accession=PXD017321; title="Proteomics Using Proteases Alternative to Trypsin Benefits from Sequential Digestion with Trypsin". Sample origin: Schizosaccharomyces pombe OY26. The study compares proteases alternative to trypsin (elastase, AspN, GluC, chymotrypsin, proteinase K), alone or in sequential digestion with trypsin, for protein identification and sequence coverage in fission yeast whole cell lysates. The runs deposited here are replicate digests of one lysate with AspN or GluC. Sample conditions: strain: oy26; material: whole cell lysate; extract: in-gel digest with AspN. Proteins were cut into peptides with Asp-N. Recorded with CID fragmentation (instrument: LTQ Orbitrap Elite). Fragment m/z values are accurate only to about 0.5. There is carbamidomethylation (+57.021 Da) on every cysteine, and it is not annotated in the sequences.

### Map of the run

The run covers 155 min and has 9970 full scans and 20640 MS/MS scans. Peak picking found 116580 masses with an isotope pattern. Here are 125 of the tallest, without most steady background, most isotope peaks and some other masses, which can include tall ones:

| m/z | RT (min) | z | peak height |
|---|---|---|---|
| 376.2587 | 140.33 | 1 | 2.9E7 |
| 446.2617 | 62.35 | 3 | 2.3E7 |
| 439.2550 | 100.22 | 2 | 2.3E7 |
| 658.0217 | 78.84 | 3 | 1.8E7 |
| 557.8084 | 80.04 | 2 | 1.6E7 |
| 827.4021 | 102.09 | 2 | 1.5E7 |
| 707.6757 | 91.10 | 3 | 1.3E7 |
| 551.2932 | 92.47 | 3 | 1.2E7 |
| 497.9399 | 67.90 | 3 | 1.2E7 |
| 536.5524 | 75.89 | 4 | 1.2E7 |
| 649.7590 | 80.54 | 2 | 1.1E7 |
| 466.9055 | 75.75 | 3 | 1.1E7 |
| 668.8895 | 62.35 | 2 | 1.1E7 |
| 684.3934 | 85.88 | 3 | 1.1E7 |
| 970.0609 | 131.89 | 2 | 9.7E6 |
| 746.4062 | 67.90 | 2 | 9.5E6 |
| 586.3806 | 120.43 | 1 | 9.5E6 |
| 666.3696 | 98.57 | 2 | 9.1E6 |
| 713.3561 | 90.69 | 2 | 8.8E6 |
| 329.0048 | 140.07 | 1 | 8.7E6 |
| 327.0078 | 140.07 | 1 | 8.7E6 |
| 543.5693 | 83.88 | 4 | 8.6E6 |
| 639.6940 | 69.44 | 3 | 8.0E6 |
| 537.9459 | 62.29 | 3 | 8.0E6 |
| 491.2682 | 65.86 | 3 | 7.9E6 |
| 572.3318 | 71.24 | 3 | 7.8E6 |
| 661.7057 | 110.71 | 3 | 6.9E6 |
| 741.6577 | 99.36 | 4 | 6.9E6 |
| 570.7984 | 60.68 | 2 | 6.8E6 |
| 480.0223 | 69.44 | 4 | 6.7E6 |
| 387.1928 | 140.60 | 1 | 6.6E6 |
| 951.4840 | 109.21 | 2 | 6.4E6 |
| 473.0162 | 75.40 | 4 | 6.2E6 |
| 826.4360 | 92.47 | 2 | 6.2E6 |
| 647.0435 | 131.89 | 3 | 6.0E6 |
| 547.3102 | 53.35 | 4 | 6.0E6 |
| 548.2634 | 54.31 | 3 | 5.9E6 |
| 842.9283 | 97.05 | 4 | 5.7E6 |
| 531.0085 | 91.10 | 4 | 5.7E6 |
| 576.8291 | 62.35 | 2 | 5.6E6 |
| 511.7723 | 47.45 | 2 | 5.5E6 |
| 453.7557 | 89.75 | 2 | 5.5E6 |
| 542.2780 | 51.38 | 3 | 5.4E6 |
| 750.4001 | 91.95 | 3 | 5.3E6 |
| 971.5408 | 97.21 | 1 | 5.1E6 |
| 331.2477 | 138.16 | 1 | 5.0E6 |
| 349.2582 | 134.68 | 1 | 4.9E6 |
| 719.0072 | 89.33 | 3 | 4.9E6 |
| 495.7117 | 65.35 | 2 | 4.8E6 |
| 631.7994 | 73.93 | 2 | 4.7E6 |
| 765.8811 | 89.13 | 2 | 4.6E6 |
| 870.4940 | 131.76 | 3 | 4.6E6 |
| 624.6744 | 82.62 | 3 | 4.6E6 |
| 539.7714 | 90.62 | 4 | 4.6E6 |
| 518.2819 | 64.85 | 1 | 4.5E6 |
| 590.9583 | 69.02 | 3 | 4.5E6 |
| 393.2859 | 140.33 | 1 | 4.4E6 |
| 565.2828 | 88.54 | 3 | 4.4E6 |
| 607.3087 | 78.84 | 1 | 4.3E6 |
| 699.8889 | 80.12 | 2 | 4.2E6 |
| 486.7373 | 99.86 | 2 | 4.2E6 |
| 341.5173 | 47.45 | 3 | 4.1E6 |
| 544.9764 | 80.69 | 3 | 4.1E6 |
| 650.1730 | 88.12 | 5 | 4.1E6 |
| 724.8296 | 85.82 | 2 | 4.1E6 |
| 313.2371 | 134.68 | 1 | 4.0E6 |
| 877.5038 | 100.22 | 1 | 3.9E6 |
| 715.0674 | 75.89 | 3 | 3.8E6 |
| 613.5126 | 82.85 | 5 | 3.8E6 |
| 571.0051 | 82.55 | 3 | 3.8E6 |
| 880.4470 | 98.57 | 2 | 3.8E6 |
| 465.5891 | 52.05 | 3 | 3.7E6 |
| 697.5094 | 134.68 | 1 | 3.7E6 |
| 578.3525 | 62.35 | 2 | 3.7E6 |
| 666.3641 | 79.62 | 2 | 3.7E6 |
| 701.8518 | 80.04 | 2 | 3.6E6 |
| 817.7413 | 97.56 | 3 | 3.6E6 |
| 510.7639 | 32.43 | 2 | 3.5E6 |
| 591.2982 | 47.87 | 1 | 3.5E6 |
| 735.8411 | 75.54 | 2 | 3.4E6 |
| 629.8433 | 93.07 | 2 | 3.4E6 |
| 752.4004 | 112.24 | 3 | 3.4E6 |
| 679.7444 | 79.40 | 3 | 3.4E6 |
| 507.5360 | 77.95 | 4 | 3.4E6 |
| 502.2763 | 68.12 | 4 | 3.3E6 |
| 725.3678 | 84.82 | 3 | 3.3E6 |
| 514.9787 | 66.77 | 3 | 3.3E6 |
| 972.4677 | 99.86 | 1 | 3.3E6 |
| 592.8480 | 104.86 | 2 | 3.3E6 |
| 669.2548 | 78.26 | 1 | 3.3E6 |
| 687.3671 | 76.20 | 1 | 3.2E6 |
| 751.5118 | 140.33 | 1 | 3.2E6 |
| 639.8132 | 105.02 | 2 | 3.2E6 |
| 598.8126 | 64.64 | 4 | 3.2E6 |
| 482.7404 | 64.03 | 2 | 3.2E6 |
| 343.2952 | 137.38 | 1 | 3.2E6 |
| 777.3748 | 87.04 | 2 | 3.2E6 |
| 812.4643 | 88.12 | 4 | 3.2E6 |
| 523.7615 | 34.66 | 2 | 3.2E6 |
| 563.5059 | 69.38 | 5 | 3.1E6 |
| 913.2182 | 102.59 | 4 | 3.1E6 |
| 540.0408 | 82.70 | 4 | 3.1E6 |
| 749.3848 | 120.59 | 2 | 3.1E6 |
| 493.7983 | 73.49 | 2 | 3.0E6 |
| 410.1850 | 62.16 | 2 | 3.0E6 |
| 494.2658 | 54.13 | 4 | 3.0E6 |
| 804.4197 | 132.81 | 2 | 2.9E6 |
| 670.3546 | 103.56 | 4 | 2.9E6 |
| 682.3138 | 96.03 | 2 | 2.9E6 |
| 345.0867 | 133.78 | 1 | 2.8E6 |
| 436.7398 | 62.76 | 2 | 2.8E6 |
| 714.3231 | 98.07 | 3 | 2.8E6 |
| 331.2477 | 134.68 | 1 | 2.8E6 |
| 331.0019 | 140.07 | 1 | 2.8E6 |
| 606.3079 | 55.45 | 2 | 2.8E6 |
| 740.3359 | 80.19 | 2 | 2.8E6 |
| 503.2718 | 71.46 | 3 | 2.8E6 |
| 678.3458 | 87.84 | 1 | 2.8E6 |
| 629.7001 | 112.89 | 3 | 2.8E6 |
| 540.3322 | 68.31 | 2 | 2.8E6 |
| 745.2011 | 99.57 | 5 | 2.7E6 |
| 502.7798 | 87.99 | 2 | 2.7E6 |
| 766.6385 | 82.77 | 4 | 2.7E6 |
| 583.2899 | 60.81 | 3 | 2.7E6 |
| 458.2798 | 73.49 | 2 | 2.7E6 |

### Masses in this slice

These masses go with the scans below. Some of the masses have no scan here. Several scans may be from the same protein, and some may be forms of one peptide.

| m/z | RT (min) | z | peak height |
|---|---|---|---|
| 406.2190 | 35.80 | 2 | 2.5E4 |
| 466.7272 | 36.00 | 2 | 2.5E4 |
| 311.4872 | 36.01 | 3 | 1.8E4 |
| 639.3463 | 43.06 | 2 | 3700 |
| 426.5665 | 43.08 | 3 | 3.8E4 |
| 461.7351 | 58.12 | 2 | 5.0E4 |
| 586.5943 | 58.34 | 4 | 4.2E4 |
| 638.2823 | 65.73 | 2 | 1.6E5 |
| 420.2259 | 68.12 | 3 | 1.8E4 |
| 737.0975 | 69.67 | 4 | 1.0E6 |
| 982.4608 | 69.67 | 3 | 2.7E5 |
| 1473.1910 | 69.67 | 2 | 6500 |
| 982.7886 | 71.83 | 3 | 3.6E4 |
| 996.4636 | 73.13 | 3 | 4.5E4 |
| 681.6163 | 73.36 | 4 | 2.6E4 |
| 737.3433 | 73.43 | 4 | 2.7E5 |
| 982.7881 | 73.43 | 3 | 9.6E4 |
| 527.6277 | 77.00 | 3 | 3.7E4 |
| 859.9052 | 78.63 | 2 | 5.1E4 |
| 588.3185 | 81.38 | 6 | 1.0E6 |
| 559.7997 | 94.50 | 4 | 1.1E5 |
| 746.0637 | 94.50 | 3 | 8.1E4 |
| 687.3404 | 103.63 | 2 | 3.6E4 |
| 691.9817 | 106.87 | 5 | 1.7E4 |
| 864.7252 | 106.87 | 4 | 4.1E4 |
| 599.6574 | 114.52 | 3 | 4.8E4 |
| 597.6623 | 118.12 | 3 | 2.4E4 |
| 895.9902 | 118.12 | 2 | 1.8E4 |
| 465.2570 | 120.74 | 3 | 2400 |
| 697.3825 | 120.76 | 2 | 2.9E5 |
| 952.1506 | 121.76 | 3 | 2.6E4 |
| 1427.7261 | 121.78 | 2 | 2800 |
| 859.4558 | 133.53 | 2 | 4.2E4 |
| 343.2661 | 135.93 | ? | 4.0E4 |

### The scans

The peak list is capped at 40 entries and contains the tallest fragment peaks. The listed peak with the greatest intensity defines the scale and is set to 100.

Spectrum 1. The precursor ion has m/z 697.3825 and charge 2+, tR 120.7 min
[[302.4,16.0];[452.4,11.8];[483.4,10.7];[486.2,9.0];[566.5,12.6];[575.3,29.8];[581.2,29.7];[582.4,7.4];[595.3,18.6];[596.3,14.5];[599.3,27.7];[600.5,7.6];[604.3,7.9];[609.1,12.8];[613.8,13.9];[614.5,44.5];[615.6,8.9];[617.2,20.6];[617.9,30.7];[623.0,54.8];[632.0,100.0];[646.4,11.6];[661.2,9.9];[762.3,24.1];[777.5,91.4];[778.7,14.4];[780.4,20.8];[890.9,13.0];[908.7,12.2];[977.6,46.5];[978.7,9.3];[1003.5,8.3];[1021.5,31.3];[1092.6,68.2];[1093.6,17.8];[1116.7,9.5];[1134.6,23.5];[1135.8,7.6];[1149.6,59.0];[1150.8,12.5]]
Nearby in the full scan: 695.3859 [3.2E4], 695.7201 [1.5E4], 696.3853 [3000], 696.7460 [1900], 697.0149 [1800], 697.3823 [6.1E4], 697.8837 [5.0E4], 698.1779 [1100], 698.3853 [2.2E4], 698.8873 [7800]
Peak identities: 302.4 y3 | 614.5 y6 | 777.5 y7 | 977.6 y9 | 604.3 y11(2+) | 617.2 b6 | 780.4 b7 | 1021.5 b9 | 1092.6 b10 | 1149.6 b11 | 575.3 b11(2+) | 632.0 b12(2+) | 595.3 y11-H2O(2+) | 486.2 b5-H2O | 599.3 b6-H2O | 762.3 b7-H2O | 1003.5 b9-H2O | 615.6 y6+i | 778.7 y7+i | 978.7 y9+i | 1093.6 b10+i | 1150.8 b11+i
Leading candidate: DATESLYKLAGLL
Confidence: near certain, 99%
Runners-up: none in contention
Protein: Putative uncharacterized oxidoreductase C1773.04 (SPBC1773.04, O94563)

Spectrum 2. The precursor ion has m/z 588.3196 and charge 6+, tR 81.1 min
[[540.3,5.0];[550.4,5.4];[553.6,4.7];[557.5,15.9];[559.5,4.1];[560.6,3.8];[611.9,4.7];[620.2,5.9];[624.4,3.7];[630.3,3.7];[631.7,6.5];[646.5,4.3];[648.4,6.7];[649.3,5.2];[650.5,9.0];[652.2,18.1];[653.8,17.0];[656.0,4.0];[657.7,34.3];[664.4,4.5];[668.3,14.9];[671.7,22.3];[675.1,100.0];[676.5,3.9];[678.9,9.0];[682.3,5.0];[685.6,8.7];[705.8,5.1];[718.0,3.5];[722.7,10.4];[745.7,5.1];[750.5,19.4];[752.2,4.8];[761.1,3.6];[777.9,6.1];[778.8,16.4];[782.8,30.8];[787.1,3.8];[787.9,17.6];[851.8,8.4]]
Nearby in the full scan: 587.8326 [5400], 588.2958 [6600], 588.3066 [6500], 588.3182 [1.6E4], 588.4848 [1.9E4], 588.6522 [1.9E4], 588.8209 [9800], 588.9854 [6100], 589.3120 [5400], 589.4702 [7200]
Peak identities: 664.4 y5 | 685.6 b11(2+) or b17(3+)
Leading candidate: DKELEEIRNLEIWKAGEVVRSLRPEHNKH
Confidence: likely, 75%
Runners-up: none in contention
Protein: Probable ketol-acid reductoisomerase, mitochondrial (ilv5, P78827), if the peptide is right

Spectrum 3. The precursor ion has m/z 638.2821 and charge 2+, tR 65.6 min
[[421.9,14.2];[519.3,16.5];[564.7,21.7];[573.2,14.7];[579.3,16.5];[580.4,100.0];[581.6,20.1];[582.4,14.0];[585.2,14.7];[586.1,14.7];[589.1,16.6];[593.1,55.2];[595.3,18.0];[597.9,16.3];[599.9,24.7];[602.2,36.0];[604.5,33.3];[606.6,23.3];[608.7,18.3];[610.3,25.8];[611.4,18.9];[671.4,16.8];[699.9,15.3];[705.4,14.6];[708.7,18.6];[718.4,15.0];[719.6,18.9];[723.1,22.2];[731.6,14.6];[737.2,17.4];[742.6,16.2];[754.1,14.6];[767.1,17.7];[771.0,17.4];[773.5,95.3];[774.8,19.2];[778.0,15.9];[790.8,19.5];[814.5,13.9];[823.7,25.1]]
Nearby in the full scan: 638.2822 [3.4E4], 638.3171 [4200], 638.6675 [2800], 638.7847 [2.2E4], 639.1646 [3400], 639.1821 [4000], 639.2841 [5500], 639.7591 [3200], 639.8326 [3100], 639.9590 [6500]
Peak identities: -
Leading candidate: not identified

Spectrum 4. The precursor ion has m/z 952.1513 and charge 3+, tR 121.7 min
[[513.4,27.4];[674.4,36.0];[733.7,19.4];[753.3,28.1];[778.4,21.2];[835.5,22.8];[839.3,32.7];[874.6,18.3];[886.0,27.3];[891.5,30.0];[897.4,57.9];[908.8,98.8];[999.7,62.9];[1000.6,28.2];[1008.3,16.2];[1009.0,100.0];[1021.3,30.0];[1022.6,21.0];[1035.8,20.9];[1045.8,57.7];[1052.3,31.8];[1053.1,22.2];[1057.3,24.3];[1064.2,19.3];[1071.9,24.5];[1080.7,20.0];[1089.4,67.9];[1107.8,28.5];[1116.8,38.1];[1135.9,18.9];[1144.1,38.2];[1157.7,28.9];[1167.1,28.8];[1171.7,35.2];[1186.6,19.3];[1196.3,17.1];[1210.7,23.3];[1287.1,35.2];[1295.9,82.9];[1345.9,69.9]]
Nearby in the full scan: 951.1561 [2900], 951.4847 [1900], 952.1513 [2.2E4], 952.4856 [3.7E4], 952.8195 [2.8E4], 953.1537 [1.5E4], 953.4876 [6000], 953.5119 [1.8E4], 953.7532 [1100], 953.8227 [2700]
Peak identities: 839.3 y8 | 1186.6 y11 | 1171.7 y21(2+) | 513.4 b5 | 908.8 b16(2+) | 1009.0 b18(2+) | 1052.3 b19(2+) | 1167.1 b21(2+) | 1295.9 b24(2+) | 999.7 b18-H2O(2+) | 1157.7 b21-H2O(2+)
Leading candidate: DIANVSPLFREQIANFSISQTSGNVF
Confidence: very likely, 90%
Runners-up: none in contention
Protein: Lon protease homolog, mitochondrial (pim1, Q09769)

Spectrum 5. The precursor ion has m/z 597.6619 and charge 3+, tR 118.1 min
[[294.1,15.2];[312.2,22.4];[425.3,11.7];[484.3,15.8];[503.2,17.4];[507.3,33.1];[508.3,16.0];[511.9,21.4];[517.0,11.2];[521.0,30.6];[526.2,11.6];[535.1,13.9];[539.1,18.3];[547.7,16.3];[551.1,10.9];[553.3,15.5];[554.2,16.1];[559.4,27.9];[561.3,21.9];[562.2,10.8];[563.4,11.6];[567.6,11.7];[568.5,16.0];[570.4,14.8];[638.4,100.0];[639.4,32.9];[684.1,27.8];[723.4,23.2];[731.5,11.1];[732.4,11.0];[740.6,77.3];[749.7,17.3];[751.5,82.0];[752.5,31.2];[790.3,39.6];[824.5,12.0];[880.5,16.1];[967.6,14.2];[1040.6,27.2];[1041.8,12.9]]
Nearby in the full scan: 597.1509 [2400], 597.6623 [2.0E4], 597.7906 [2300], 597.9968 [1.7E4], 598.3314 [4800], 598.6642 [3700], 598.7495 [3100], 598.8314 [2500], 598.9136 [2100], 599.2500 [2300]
Peak identities: 294.1 y2 | 507.3 y4 | 638.4 y5 | 751.5 y6 | 880.5 y7 | 967.6 y8 | 484.3 y8(2+) | 535.1 y9(2+) | 684.1 y12(2+) | 740.6 y13(2+) | 790.3 y14(2+) | 559.4 y15(3+) | 312.2 b3 | 425.3 b4 | 553.3 b5 | 723.4 b7 | 824.5 b8 | 1040.6 b10 | 521.0 b10(2+) | 749.7 b14(2+) | 731.5 y13-H2O(2+) | 511.9 b10-H2O(2+) | 568.5 b11-H2O(2+) | 639.4 y5+i | 752.5 y6+i | 1041.8 b10+i
Leading candidate: DPVIKAVTSEIMNVFK
Confidence: near certain, 99%
Runners-up: none in contention
Protein: Lon protease homolog, mitochondrial (pim1, Q09769)

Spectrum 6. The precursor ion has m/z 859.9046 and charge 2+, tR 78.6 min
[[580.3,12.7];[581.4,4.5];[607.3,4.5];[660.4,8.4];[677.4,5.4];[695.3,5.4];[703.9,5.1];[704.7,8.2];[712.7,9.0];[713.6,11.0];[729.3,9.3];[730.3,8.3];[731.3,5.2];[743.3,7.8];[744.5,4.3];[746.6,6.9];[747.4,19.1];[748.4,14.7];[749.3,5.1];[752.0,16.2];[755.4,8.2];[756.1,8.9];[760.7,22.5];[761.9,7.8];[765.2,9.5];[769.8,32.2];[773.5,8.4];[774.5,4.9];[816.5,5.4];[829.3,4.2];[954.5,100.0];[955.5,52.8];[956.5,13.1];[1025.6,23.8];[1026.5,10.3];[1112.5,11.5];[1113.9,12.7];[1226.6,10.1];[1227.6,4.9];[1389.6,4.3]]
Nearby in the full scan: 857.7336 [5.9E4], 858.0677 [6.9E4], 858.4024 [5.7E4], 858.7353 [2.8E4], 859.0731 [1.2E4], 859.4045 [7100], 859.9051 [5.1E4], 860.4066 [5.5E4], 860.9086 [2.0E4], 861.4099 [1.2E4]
Peak identities: 580.3 y4 | 743.3 y5 | 954.5 y7 | 1025.6 y8 | 1112.5 y9 | 1226.6 y10 | 1389.6 y11 | 695.3 y11(2+) | 816.5 y13(2+) | 607.3 b5 | 765.2 b7 | 769.8 b13(2+) | 677.4 b6-NH3 | 747.4 b7-H2O | 581.4 y4+i | 744.5 y5+i | 955.5 y7+i | 1026.5 y8+i | 1227.6 y10+i
Leading candidate: SLEYNSAPNYRELY
Confidence: near certain, 99%
Runners-up: none in contention
Protein: Probable ketol-acid reductoisomerase, mitochondrial (ilv5, P78827)

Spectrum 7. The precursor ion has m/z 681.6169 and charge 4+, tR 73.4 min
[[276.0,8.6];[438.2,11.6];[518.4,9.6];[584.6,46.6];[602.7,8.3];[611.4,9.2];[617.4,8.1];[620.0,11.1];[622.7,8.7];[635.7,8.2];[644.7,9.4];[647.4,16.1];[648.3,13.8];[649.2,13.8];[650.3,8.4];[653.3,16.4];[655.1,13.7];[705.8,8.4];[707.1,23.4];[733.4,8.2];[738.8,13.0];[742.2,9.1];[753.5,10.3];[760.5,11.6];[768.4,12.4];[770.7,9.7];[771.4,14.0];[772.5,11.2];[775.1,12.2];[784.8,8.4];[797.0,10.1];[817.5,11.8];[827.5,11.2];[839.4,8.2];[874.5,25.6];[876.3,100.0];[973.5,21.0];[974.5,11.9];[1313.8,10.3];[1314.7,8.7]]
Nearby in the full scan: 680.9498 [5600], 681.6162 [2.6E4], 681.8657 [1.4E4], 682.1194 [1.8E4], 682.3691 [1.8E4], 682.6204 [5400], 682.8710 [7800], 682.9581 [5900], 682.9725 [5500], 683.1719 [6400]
Peak identities: 518.4 y4 | 647.4 y5 | 760.5 y6 | 1313.8 y11 | 707.1 y12(2+) | 771.4 y13(2+) | 827.5 y14(2+) | 742.2 y20(3+) | 784.8 y21(3+) | 705.8 b14(2+) | 584.6 y15(3+) or b17(3+) | 617.4 y16(3+) or b18(3+) | 874.5 y7 or b9 | 876.3 y15(2+) or b17(2+) | 973.5 b10 or y8 | 1314.7 y11+i
Leading candidate: DAANKEASSVPLKVPDKVNIEIEEK
Confidence: near certain, 99%
Runners-up: none in contention
Protein: Lon protease homolog, mitochondrial (pim1, Q09769)

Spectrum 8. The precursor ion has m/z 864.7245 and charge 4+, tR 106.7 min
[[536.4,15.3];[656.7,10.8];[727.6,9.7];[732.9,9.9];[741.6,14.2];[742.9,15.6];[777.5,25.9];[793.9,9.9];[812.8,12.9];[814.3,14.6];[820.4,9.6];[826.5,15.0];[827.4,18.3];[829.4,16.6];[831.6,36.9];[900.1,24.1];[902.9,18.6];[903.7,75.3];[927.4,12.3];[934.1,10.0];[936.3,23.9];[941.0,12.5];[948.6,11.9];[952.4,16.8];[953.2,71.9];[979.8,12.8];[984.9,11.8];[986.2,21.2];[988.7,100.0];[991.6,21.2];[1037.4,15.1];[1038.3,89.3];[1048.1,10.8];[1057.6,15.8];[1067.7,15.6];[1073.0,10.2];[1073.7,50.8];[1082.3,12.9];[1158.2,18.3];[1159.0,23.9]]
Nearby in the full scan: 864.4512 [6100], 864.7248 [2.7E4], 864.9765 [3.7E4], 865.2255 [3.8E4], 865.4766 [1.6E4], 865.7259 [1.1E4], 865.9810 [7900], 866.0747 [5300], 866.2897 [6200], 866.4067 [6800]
Peak identities: 902.9 y16(2+) | 952.4 y17(2+) | 1037.4 y19(2+) | 1073.0 y20(2+) | 1158.2 y22(2+) | 986.2 y28(3+) | 829.4 b8 | 741.6 b15(2+) | 826.5 b17(2+) | 927.4 b20(2+)
Leading candidate: DVTGKAQEKAIGLAVAVGSGFIYQTTFKKEVIS
Confidence: very likely, 90%
Runners-up: none in contention
Protein: Probable ketol-acid reductoisomerase, mitochondrial (ilv5, P78827)

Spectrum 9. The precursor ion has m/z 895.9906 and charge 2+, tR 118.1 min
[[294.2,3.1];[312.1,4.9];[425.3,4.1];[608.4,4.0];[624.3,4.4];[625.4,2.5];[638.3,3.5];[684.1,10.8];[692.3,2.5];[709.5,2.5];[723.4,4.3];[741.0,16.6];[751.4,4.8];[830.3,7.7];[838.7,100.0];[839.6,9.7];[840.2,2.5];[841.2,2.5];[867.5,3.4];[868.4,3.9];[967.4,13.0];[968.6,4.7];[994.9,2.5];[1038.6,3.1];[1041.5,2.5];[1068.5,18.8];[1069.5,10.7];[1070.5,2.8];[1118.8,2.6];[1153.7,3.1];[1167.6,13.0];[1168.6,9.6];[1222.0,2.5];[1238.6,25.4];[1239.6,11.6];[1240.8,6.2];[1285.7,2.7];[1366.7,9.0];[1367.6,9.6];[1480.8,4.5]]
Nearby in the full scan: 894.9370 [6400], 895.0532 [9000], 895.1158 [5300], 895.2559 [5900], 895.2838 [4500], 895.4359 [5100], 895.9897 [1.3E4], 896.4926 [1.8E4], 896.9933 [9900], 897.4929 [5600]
Same neutral mass as scan 5, at another charge and at about the same time. The peaks in common include scan 5's b3, b4, b7, y5, y6, y8 and y12(2+).
Peak identities: 638.3 y5 | 751.4 y6 | 967.4 y8 | 1068.5 y9 | 1167.6 y10 | 1238.6 y11 | 1366.7 y12 | 684.1 y12(2+) | 838.7 y15(2+) | 312.1 b3 | 425.3 b4 | 624.3 b6 | 723.4 b7 | 1153.7 b11 | 1480.8 b14-NH3 | 1069.5 y9+i | 1168.6 y10+i | 1239.6 y11+i | 1367.6 y12+i
Leading candidate: DPVIKAVTSEIMNVFK
Confidence: near certain, 99%
Runners-up: none in contention
Protein: Lon protease homolog, mitochondrial (pim1, Q09769)

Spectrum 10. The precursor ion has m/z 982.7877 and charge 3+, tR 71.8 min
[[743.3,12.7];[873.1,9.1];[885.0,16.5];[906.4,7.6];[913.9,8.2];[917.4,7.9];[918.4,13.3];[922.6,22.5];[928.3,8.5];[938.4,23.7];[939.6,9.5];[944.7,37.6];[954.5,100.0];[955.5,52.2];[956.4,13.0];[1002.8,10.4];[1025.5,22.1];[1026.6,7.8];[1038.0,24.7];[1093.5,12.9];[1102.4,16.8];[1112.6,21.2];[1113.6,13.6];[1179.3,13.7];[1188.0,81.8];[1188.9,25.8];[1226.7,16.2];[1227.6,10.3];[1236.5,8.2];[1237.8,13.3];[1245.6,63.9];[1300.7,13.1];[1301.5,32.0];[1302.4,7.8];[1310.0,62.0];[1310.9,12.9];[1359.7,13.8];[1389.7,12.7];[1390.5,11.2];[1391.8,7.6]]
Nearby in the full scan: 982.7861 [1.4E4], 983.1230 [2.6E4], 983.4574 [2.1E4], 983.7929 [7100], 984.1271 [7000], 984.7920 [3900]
Peak identities: 1002.8 y16(2+) | 1038.0 y17(2+) | 1188.0 y20(2+) | 1310.0 y22(2+) | 906.4 y23(3+) | 944.7 y24(3+) | 917.4 b16(2+) | 885.0 b23(3+) | 922.6 b24(3+) | 1300.7 y22-H2O(2+) | 743.3 y5 or b7 | 938.4 y15(2+) or y7-NH3 | 1093.5 b20-H2O(2+) or y18-H2O(2+) | 1102.4 b20(2+) or y18(2+)
Leading candidate: DNVENGNEAKRSLEYNSAPN[Deamidated]YRELY
Confidence: likely, 65%
Runners-up: DNVENGNEAKRSLEYN[Deamidated]SAPNYRELY - long shot, 15%; DNVENGNEAKR[Deamidated]SLEYNSAPNYRELY - long shot, 5%
Protein: Probable ketol-acid reductoisomerase, mitochondrial (ilv5, P78827)

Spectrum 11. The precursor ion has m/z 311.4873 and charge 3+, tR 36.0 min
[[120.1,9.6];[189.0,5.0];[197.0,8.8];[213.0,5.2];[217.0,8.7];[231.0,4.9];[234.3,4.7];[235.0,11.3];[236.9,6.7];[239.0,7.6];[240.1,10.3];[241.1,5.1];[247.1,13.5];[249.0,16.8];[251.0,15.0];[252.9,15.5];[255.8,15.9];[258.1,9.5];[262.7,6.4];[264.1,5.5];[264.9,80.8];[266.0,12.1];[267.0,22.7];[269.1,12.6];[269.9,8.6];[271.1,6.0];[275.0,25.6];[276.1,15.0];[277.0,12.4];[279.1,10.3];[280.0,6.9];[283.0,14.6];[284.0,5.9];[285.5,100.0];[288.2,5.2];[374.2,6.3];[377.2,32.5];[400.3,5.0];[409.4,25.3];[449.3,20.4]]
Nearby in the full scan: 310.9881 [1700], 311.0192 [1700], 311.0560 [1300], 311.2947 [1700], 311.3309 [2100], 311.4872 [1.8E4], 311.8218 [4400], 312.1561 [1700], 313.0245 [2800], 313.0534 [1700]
Peak identities: 377.2 y3 | 262.7 y4(2+) | 409.4 y7(2+) or b4 | 120.1 immonium F
Leading candidate: DGHVFTEK
Confidence: very likely, 90%
Runners-up: none in contention
Protein: Putative uncharacterized oxidoreductase C1773.04 (SPBC1773.04, O94563)

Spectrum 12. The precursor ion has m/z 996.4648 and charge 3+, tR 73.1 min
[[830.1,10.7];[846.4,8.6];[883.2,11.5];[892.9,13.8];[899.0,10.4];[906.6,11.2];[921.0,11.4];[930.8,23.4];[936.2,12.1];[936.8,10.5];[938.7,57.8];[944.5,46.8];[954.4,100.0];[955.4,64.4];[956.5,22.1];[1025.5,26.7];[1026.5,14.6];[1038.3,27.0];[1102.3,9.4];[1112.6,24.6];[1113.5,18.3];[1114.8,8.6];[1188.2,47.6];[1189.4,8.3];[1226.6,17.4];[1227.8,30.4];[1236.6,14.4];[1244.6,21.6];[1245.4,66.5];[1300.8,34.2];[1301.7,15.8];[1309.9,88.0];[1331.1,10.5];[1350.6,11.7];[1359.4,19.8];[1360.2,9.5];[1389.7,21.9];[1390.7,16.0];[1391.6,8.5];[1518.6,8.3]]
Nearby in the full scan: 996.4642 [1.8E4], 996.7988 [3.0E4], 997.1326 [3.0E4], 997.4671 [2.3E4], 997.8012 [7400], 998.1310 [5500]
Peak identities: 954.4 y7 | 1025.5 y8 | 1112.6 y9 | 1226.6 y10 | 1389.7 y11 | 1518.6 y12 | 1102.3 y18(2+) | 1244.6 y21(2+) | 830.1 y21(3+) | 944.5 y24(3+) | 938.7 b16(2+) | 955.4 y7+i | 1026.5 y8+i | 1390.7 y11+i
Leading candidate: [Acetyl]-DNVENGNEAKRSLEYNSAPNYRELY
Confidence: long shot, 30%
Runners-up: none in contention
Protein: Probable ketol-acid reductoisomerase, mitochondrial (ilv5, P78827), if the peptide is right

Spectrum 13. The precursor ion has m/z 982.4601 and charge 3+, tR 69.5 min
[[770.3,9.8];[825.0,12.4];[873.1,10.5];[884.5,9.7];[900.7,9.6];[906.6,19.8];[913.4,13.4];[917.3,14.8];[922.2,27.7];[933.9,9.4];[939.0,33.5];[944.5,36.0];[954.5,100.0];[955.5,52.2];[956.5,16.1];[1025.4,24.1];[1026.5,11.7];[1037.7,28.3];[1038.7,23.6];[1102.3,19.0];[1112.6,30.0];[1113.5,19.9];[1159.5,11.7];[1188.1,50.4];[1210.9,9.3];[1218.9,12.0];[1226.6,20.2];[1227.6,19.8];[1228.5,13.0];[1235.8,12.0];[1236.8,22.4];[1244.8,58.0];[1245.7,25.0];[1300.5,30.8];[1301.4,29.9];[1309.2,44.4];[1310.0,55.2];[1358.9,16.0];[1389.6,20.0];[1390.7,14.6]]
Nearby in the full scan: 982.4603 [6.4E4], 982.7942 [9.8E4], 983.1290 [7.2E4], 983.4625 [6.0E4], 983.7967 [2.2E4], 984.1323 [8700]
Against scan 6, this peptide measures about 1226.56 Da heavier. Recurring here: scan 6's y7, y8, y9, y10 and y11.
Peak identities: 954.5 y7 | 1025.4 y8 | 1112.6 y9 | 1226.6 y10 | 1389.6 y11 | 1037.7 y17(2+) | 1159.5 y19(2+) | 1188.1 y20(2+) | 1244.8 y21(2+) | 1309.2 y22(2+) | 1358.9 y23(2+) | 944.5 y24(3+) | 917.3 b16(2+) | 1102.3 y18(2+) or b20(2+) | 955.5 y7+i | 1026.5 y8+i | 1113.5 y9+i | 1390.7 y11+i
Leading candidate: DNVENGNEAKRSLEYNSAPNYRELY
Confidence: near certain, 99%
Runners-up: none in contention
Protein: Probable ketol-acid reductoisomerase, mitochondrial (ilv5, P78827)

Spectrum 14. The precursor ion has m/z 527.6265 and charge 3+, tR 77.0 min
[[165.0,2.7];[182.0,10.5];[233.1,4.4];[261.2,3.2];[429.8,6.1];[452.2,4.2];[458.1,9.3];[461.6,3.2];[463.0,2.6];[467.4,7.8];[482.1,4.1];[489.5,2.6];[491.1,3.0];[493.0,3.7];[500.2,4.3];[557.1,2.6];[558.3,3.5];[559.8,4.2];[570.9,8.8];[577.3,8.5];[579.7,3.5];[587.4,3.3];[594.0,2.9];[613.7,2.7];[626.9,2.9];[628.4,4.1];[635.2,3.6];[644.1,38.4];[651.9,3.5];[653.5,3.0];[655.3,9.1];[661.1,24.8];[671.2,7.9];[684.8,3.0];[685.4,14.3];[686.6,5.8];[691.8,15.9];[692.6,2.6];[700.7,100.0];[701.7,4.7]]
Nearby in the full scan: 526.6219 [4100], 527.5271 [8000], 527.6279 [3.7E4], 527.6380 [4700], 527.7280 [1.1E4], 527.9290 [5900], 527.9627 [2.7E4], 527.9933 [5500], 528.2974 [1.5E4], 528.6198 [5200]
Peak identities: 182.0 y1 | 661.1 y11(2+) | 261.2 b2 | 644.1 b11(2+) | 700.7 b12(2+) | 685.4 b6-H2O | 233.1 a2 | 691.8 b12-H2O(2+) or b12-NH3(2+) | 686.6 b6-H2O+i
Leading candidate: FLEANKKVLNELY
Confidence: very likely, 85%
Runners-up: none in contention
Protein: Probable ketol-acid reductoisomerase, mitochondrial (ilv5, P78827)

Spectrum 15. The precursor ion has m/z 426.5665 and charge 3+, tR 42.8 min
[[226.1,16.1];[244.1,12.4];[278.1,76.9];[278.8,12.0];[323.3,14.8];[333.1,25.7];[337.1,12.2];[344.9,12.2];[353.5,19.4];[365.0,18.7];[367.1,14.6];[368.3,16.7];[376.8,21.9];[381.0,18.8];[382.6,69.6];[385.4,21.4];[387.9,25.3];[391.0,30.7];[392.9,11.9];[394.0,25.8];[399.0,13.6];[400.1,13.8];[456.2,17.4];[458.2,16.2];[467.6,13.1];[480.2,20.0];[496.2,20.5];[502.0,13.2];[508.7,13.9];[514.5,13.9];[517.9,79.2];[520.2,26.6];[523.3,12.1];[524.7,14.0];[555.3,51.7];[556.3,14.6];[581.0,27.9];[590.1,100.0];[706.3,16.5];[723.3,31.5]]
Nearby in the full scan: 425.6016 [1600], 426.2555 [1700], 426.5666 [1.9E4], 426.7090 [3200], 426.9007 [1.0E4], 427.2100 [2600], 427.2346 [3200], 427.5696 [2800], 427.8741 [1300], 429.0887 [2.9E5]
Peak identities: 458.2 y4 | 555.3 y5 | 278.1 y5(2+) | 517.9 y9(2+) | 244.1 b2 | 723.3 b6 | 523.3 b9(2+) | 581.0 b10(2+) | 556.3 y5+i
Leading candidate: DQTKIHPPKDV
Confidence: near certain, 99%
Runners-up: none in contention
Protein: Probable ketol-acid reductoisomerase, mitochondrial (ilv5, P78827)

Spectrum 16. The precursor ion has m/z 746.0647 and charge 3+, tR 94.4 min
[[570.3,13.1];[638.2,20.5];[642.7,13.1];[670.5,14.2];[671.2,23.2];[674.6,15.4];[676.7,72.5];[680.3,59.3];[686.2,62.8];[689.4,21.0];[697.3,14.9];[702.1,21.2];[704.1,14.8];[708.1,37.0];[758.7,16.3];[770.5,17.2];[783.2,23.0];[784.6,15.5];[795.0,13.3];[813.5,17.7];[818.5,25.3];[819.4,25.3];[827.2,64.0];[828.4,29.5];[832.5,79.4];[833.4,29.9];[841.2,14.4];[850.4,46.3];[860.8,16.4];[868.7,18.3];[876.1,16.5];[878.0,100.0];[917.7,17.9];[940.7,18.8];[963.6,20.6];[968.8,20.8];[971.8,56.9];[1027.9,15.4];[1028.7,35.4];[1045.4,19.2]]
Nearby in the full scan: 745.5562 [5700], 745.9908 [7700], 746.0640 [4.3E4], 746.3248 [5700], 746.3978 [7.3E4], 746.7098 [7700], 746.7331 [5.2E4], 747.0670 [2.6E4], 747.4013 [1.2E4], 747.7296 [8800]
Peak identities: 917.7 y15(2+) | 708.1 y17(3+) | 1045.4 b8 | 680.3 b11(2+) | 850.4 b14(2+) | 971.8 b16(2+)
Leading candidate: DWTPRFLEANKKVLNELY
Confidence: very likely, 90%
Runners-up: none in contention
Protein: Probable ketol-acid reductoisomerase, mitochondrial (ilv5, P78827)

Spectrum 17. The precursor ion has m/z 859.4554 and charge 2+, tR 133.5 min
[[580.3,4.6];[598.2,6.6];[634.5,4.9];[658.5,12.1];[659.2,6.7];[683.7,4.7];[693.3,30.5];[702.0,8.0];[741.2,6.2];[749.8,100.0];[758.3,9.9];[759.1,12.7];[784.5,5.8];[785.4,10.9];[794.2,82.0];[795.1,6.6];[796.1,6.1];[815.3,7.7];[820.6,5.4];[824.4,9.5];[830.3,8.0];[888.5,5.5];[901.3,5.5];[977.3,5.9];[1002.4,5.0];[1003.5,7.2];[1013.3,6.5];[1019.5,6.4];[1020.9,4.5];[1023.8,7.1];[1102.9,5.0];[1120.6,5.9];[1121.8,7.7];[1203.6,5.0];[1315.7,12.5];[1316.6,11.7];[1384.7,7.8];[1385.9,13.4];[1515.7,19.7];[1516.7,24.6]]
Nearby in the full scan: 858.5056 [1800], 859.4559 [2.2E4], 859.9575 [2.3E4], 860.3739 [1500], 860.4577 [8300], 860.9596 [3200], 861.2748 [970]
Peak identities: 888.5 y9 | 1019.5 y10 | 1120.6 y11 | 598.2 b7 | 830.3 b9 | 901.3 b10 | 1002.4 b11 | 1315.7 b14 | 1515.7 b16 | 580.3 b7-H2O | 1384.7 b15-H2O | 1316.6 b14+i
Leading candidate: DGPSAGITMATSLLSLAL
Confidence: very likely, 90%
Runners-up: none in contention
Protein: Lon protease homolog, mitochondrial (pim1, Q09769)

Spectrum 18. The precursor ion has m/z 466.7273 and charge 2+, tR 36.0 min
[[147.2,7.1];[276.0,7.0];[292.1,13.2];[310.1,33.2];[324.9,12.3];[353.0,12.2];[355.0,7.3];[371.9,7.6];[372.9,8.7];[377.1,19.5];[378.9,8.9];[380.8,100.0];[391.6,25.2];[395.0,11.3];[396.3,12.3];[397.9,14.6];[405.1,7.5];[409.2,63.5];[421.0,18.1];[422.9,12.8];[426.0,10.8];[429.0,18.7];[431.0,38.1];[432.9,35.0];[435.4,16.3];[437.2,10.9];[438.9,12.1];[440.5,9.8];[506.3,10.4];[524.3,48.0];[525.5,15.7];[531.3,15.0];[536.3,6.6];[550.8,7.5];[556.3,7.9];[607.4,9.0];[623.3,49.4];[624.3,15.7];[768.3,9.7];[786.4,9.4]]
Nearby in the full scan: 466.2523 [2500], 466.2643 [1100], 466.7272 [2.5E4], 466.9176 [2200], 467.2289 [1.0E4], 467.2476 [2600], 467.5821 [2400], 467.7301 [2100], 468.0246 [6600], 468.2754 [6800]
Peak identities: 147.2 y1 | 276.0 y2 | 377.1 y3 | 524.3 y4 | 623.3 y5 | 380.8 y6(2+) | 310.1 b3 | 556.3 b5 | 786.4 b7 | 371.9 y6-H2O(2+) | 292.1 b3-H2O | 768.3 b7-H2O | 409.2 b4 or y7(2+) | 525.5 y4+i | 624.3 y5+i
Leading candidate: DGHVFTEK
Confidence: near certain, 99%
Runners-up: none in contention
Protein: Putative uncharacterized oxidoreductase C1773.04 (SPBC1773.04, O94563)

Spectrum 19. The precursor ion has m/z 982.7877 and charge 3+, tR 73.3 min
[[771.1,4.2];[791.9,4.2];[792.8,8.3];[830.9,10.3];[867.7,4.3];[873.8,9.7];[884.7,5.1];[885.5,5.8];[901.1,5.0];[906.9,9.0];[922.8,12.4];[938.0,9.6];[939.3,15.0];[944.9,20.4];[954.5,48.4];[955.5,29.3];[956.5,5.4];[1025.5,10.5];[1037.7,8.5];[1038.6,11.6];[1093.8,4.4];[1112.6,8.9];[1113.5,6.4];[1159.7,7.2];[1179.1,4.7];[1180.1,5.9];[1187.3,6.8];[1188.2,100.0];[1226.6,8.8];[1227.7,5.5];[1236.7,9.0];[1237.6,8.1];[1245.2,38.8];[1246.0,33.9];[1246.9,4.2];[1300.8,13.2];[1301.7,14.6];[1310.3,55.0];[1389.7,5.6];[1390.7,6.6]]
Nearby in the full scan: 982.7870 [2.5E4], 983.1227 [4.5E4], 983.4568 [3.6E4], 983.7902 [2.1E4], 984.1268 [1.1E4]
Peak identities: 954.5 y7 | 1025.5 y8 | 1112.6 y9 | 1226.6 y10 | 1389.7 y11 | 938.0 y15(2+) | 1037.7 y17(2+) | 1159.7 y19(2+) | 1188.2 y20(2+) | 792.8 y20(3+) | 1245.2 y21(2+) | 873.8 y22(3+) | 944.9 y24(3+) | 922.8 b24(3+) | 1300.8 y22-H2O(2+) | 955.5 y7+i | 1113.5 y9+i | 1227.7 y10+i
Leading candidate: DNVENGN[Deamidated]EAKRSLEYNSAPNYRELY
Confidence: toss-up, 40%
Runners-up: DNVEN[Deamidated]GNEAKRSLEYNSAPNYRELY - long shot, 30%; DNVENGNEAKRSLEYN[Deamidated]SAPNYRELY - long shot, 10%
Protein: Probable ketol-acid reductoisomerase, mitochondrial (ilv5, P78827), if the peptide is right

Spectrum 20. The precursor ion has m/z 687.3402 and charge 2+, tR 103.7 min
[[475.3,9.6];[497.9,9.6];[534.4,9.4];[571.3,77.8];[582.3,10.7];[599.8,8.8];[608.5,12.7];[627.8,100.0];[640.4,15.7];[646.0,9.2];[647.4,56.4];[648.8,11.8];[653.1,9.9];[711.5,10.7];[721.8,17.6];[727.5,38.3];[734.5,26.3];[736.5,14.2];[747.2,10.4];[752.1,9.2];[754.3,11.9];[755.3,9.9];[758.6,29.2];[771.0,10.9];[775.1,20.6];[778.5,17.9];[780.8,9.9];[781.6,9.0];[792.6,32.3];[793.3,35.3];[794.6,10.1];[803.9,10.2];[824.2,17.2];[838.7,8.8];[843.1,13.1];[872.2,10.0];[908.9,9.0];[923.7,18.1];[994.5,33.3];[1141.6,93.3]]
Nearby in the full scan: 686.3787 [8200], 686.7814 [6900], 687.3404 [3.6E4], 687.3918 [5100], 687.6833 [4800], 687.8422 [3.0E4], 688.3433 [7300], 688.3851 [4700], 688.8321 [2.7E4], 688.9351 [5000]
Peak identities: -
Leading candidate: no confident match

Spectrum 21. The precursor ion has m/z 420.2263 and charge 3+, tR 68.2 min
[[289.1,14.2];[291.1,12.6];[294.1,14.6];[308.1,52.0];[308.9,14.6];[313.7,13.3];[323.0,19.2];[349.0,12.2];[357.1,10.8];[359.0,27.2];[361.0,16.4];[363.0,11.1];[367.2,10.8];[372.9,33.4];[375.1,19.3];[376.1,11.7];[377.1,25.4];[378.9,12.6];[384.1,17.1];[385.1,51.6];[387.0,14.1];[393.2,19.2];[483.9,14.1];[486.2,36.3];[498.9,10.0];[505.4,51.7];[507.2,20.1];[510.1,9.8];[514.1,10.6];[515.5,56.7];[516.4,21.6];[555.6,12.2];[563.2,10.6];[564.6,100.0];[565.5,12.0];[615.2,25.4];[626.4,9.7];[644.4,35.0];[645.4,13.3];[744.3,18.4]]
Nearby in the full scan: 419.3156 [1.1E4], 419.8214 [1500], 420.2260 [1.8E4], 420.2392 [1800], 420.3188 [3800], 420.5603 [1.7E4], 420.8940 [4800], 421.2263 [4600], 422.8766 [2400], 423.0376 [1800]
Peak identities: 515.5 y4 | 644.4 y5 | 486.2 b4 | 615.2 b5 | 308.1 b5(2+) | 744.3 b6 | 372.9 b6(2+) | 507.2 b8(2+) | 564.6 b9(2+) | 516.4 y4+i | 645.4 y5+i
Leading candidate: DKELEEIRNL
Confidence: near certain, 99%
Runners-up: none in contention
Protein: Probable ketol-acid reductoisomerase, mitochondrial (ilv5, P78827)

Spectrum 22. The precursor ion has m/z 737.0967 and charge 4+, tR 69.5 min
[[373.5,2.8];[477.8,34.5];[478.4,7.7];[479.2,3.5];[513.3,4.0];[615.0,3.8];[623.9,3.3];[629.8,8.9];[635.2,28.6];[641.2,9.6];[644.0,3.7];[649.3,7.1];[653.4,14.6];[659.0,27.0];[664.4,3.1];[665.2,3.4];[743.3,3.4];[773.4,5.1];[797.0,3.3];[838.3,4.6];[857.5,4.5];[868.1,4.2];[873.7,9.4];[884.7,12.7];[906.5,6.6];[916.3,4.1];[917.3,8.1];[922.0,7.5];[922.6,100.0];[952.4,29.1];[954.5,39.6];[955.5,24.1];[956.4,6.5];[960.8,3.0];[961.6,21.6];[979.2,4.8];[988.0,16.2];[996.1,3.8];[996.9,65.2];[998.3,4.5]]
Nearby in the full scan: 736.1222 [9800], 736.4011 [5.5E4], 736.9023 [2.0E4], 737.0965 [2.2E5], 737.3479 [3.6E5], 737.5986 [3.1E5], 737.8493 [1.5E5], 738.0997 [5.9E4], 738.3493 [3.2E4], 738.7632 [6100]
Peak identities: 857.5 y6 | 954.5 y7 | 477.8 y7(2+) | 513.3 y8(2+) | 917.3 b16(2+) | 641.2 b17(3+) | 996.9 b18(2+) | 884.7 b23(3+) | 955.5 y7+i
Leading candidate: DNVENGNEAKRSLEYNSAPNYRELY
Confidence: very likely, 90%
Runners-up: none in contention
Protein: Probable ketol-acid reductoisomerase, mitochondrial (ilv5, P78827)

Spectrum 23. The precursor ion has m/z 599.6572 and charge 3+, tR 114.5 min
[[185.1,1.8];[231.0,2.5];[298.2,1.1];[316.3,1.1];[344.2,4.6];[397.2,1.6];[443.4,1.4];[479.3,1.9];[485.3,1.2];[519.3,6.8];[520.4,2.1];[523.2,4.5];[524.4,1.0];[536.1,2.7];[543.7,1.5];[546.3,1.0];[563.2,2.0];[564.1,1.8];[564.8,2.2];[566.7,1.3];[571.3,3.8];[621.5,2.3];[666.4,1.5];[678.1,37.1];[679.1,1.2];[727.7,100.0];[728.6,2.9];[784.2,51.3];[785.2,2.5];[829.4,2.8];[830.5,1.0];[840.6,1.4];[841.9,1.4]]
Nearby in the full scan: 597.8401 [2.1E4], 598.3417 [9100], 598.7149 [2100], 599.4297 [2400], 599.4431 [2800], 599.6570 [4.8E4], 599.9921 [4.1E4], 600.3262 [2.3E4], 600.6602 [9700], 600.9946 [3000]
Peak identities: 519.3 y4 | 829.4 y6 | 536.1 y8(2+) | 571.3 y9(2+) | 678.1 y11(2+) | 727.7 y12(2+) | 784.2 y13(2+) | 523.2 y13(3+) | 231.0 b2 | 344.2 b3 | 520.4 y4+i | 830.5 y6+i
Leading candidate: DDIVNVALKYFPQFK
Confidence: near certain, 99%
Runners-up: none in contention
Protein: Putative uncharacterized oxidoreductase C1773.04 (SPBC1773.04, O94563)

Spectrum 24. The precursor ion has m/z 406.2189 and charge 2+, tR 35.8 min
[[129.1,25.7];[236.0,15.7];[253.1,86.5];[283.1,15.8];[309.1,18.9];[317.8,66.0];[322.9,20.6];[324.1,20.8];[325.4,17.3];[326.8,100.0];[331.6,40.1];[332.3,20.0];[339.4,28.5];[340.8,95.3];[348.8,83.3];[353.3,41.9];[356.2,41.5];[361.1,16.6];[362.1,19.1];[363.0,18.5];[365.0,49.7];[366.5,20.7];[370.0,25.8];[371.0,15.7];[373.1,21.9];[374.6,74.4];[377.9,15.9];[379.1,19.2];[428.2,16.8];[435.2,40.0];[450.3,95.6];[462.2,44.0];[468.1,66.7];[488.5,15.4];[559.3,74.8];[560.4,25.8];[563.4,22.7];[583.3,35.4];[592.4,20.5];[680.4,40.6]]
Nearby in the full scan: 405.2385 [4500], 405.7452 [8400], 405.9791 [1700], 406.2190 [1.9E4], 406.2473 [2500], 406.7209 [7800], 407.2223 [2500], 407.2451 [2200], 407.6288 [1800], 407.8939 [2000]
Peak identities: 488.5 y4 | 559.3 y5 | 348.8 y6(2+) | 253.1 b2 | 324.1 b3 | 680.4 b6 | 340.8 b6(2+) | 560.4 y5+i
Leading candidate: DHAKEVL
Confidence: near certain, 98%
Runners-up: none in contention
Protein: Lon protease homolog, mitochondrial (pim1, Q09769)

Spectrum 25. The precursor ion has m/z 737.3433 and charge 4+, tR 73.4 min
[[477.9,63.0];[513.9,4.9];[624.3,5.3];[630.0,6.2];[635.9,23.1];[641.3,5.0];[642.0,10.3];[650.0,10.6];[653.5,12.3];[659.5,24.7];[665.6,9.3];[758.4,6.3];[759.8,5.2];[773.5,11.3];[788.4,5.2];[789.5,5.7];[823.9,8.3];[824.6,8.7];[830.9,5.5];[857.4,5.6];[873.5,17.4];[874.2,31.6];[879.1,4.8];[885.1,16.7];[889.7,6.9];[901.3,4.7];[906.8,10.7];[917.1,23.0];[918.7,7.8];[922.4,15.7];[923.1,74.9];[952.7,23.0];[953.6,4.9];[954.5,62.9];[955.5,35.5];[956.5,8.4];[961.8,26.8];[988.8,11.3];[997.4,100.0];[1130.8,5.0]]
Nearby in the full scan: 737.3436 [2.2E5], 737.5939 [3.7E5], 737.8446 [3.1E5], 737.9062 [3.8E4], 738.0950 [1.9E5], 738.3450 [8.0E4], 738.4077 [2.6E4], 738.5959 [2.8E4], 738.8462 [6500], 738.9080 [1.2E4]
Peak identities: 857.4 y6 | 954.5 y7 | 477.9 y7(2+) | 759.8 y12(2+) | 961.8 b17(2+) | 997.4 b18(2+) | 885.1 b23(3+) | 873.5 b8 or y22(3+) | 955.5 y7+i
Leading candidate: DNVEN[Deamidated]GNEAKRSLEYNSAPNYRELY
Confidence: long shot, 25%
Runners-up: DN[Deamidated]VENGNEAKRSLEYNSAPNYRELY - long shot, 5%
Protein: Probable ketol-acid reductoisomerase, mitochondrial (ilv5, P78827), if the peptide is right

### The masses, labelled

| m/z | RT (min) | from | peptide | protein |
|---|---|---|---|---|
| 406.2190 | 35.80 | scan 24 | DHAKEVL | pim1 |
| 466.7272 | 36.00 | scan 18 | DGHVFTEK | SPBC1773.04 |
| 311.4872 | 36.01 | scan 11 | DGHVFTEK | SPBC1773.04 |
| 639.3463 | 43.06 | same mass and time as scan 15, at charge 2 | DQTKIHPPKDV | ilv5 |
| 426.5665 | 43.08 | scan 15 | DQTKIHPPKDV | ilv5 |
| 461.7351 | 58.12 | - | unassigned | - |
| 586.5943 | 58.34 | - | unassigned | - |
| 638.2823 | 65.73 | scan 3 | unassigned | - |
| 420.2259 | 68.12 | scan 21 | DKELEEIRNL | ilv5 |
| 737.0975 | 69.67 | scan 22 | DNVENGNEAKRSLEYNSAPNYRELY | ilv5 |
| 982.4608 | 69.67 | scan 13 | DNVENGNEAKRSLEYNSAPNYRELY | ilv5 |
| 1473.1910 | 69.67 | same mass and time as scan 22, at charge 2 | DNVENGNEAKRSLEYNSAPNYRELY | ilv5 |
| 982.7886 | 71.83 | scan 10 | DNVENGNEAKRSLEYNSAPN[Deamidated]YRELY (site uncertain) | ilv5 |
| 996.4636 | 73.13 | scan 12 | [Acetyl]-DNVENGNEAKRSLEYNSAPNYRELY (only a guess) | ilv5, if the peptide is right |
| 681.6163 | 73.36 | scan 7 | DAANKEASSVPLKVPDKVNIEIEEK | pim1 |
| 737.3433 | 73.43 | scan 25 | DNVEN[Deamidated]GNEAKRSLEYNSAPNYRELY (only a guess) | ilv5, if the peptide is right |
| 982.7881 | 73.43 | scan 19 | DNVENGN[Deamidated]EAKRSLEYNSAPNYRELY (only a guess) | ilv5, if the peptide is right |
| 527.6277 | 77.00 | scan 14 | FLEANKKVLNELY | ilv5 |
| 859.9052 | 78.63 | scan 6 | SLEYNSAPNYRELY | ilv5 |
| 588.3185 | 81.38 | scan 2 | DKELEEIRNLEIWKAGEVVRSLRPEHNKH (uncertain) | ilv5, if the peptide is right |
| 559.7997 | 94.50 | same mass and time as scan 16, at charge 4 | DWTPRFLEANKKVLNELY | ilv5 |
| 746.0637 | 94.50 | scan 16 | DWTPRFLEANKKVLNELY | ilv5 |
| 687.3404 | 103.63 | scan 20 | unassigned | - |
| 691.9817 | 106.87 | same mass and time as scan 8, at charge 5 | DVTGKAQEKAIGLAVAVGSGFIYQTTFKKEVIS | ilv5 |
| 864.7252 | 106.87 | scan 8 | DVTGKAQEKAIGLAVAVGSGFIYQTTFKKEVIS | ilv5 |
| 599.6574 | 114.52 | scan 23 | DDIVNVALKYFPQFK | SPBC1773.04 |
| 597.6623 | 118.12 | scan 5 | DPVIKAVTSEIMNVFK | pim1 |
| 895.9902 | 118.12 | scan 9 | DPVIKAVTSEIMNVFK | pim1 |
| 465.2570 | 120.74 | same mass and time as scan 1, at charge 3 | DATESLYKLAGLL | SPBC1773.04 |
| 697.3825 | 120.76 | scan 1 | DATESLYKLAGLL | SPBC1773.04 |
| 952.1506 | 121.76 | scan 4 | DIANVSPLFREQIANFSISQTSGNVF | pim1 |
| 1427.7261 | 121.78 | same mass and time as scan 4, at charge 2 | DIANVSPLFREQIANFSISQTSGNVF | pim1 |
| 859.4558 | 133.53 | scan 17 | DGPSAGITMATSLLSLAL | pim1 |
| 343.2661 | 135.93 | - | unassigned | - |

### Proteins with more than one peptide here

- Scans 1, 11, 18 and 23: 3 peptides of Putative uncharacterized oxidoreductase C1773.04 (SPBC1773.04, O94563). These scans cover residues 140-147, 271-285 and 324-336 of its 336 residues.
- Scans 4, 5, 7, 9, 17 and 24: 5 peptides of Lon protease homolog, mitochondrial (pim1, Q09769). These scans cover residues 339-380, 536-542, 811-835 and 943-960 of its 1067 residues.
- Scans 6, 8, 10, 13, 14, 15, 16, 21 and 22: 7 peptides of Probable ketol-acid reductoisomerase, mitochondrial (ilv5, P78827). These scans cover residues 186-196, 229-261 and 333-385 of its 404 residues. Scans 2, 12, 19 and 25 may belong here too.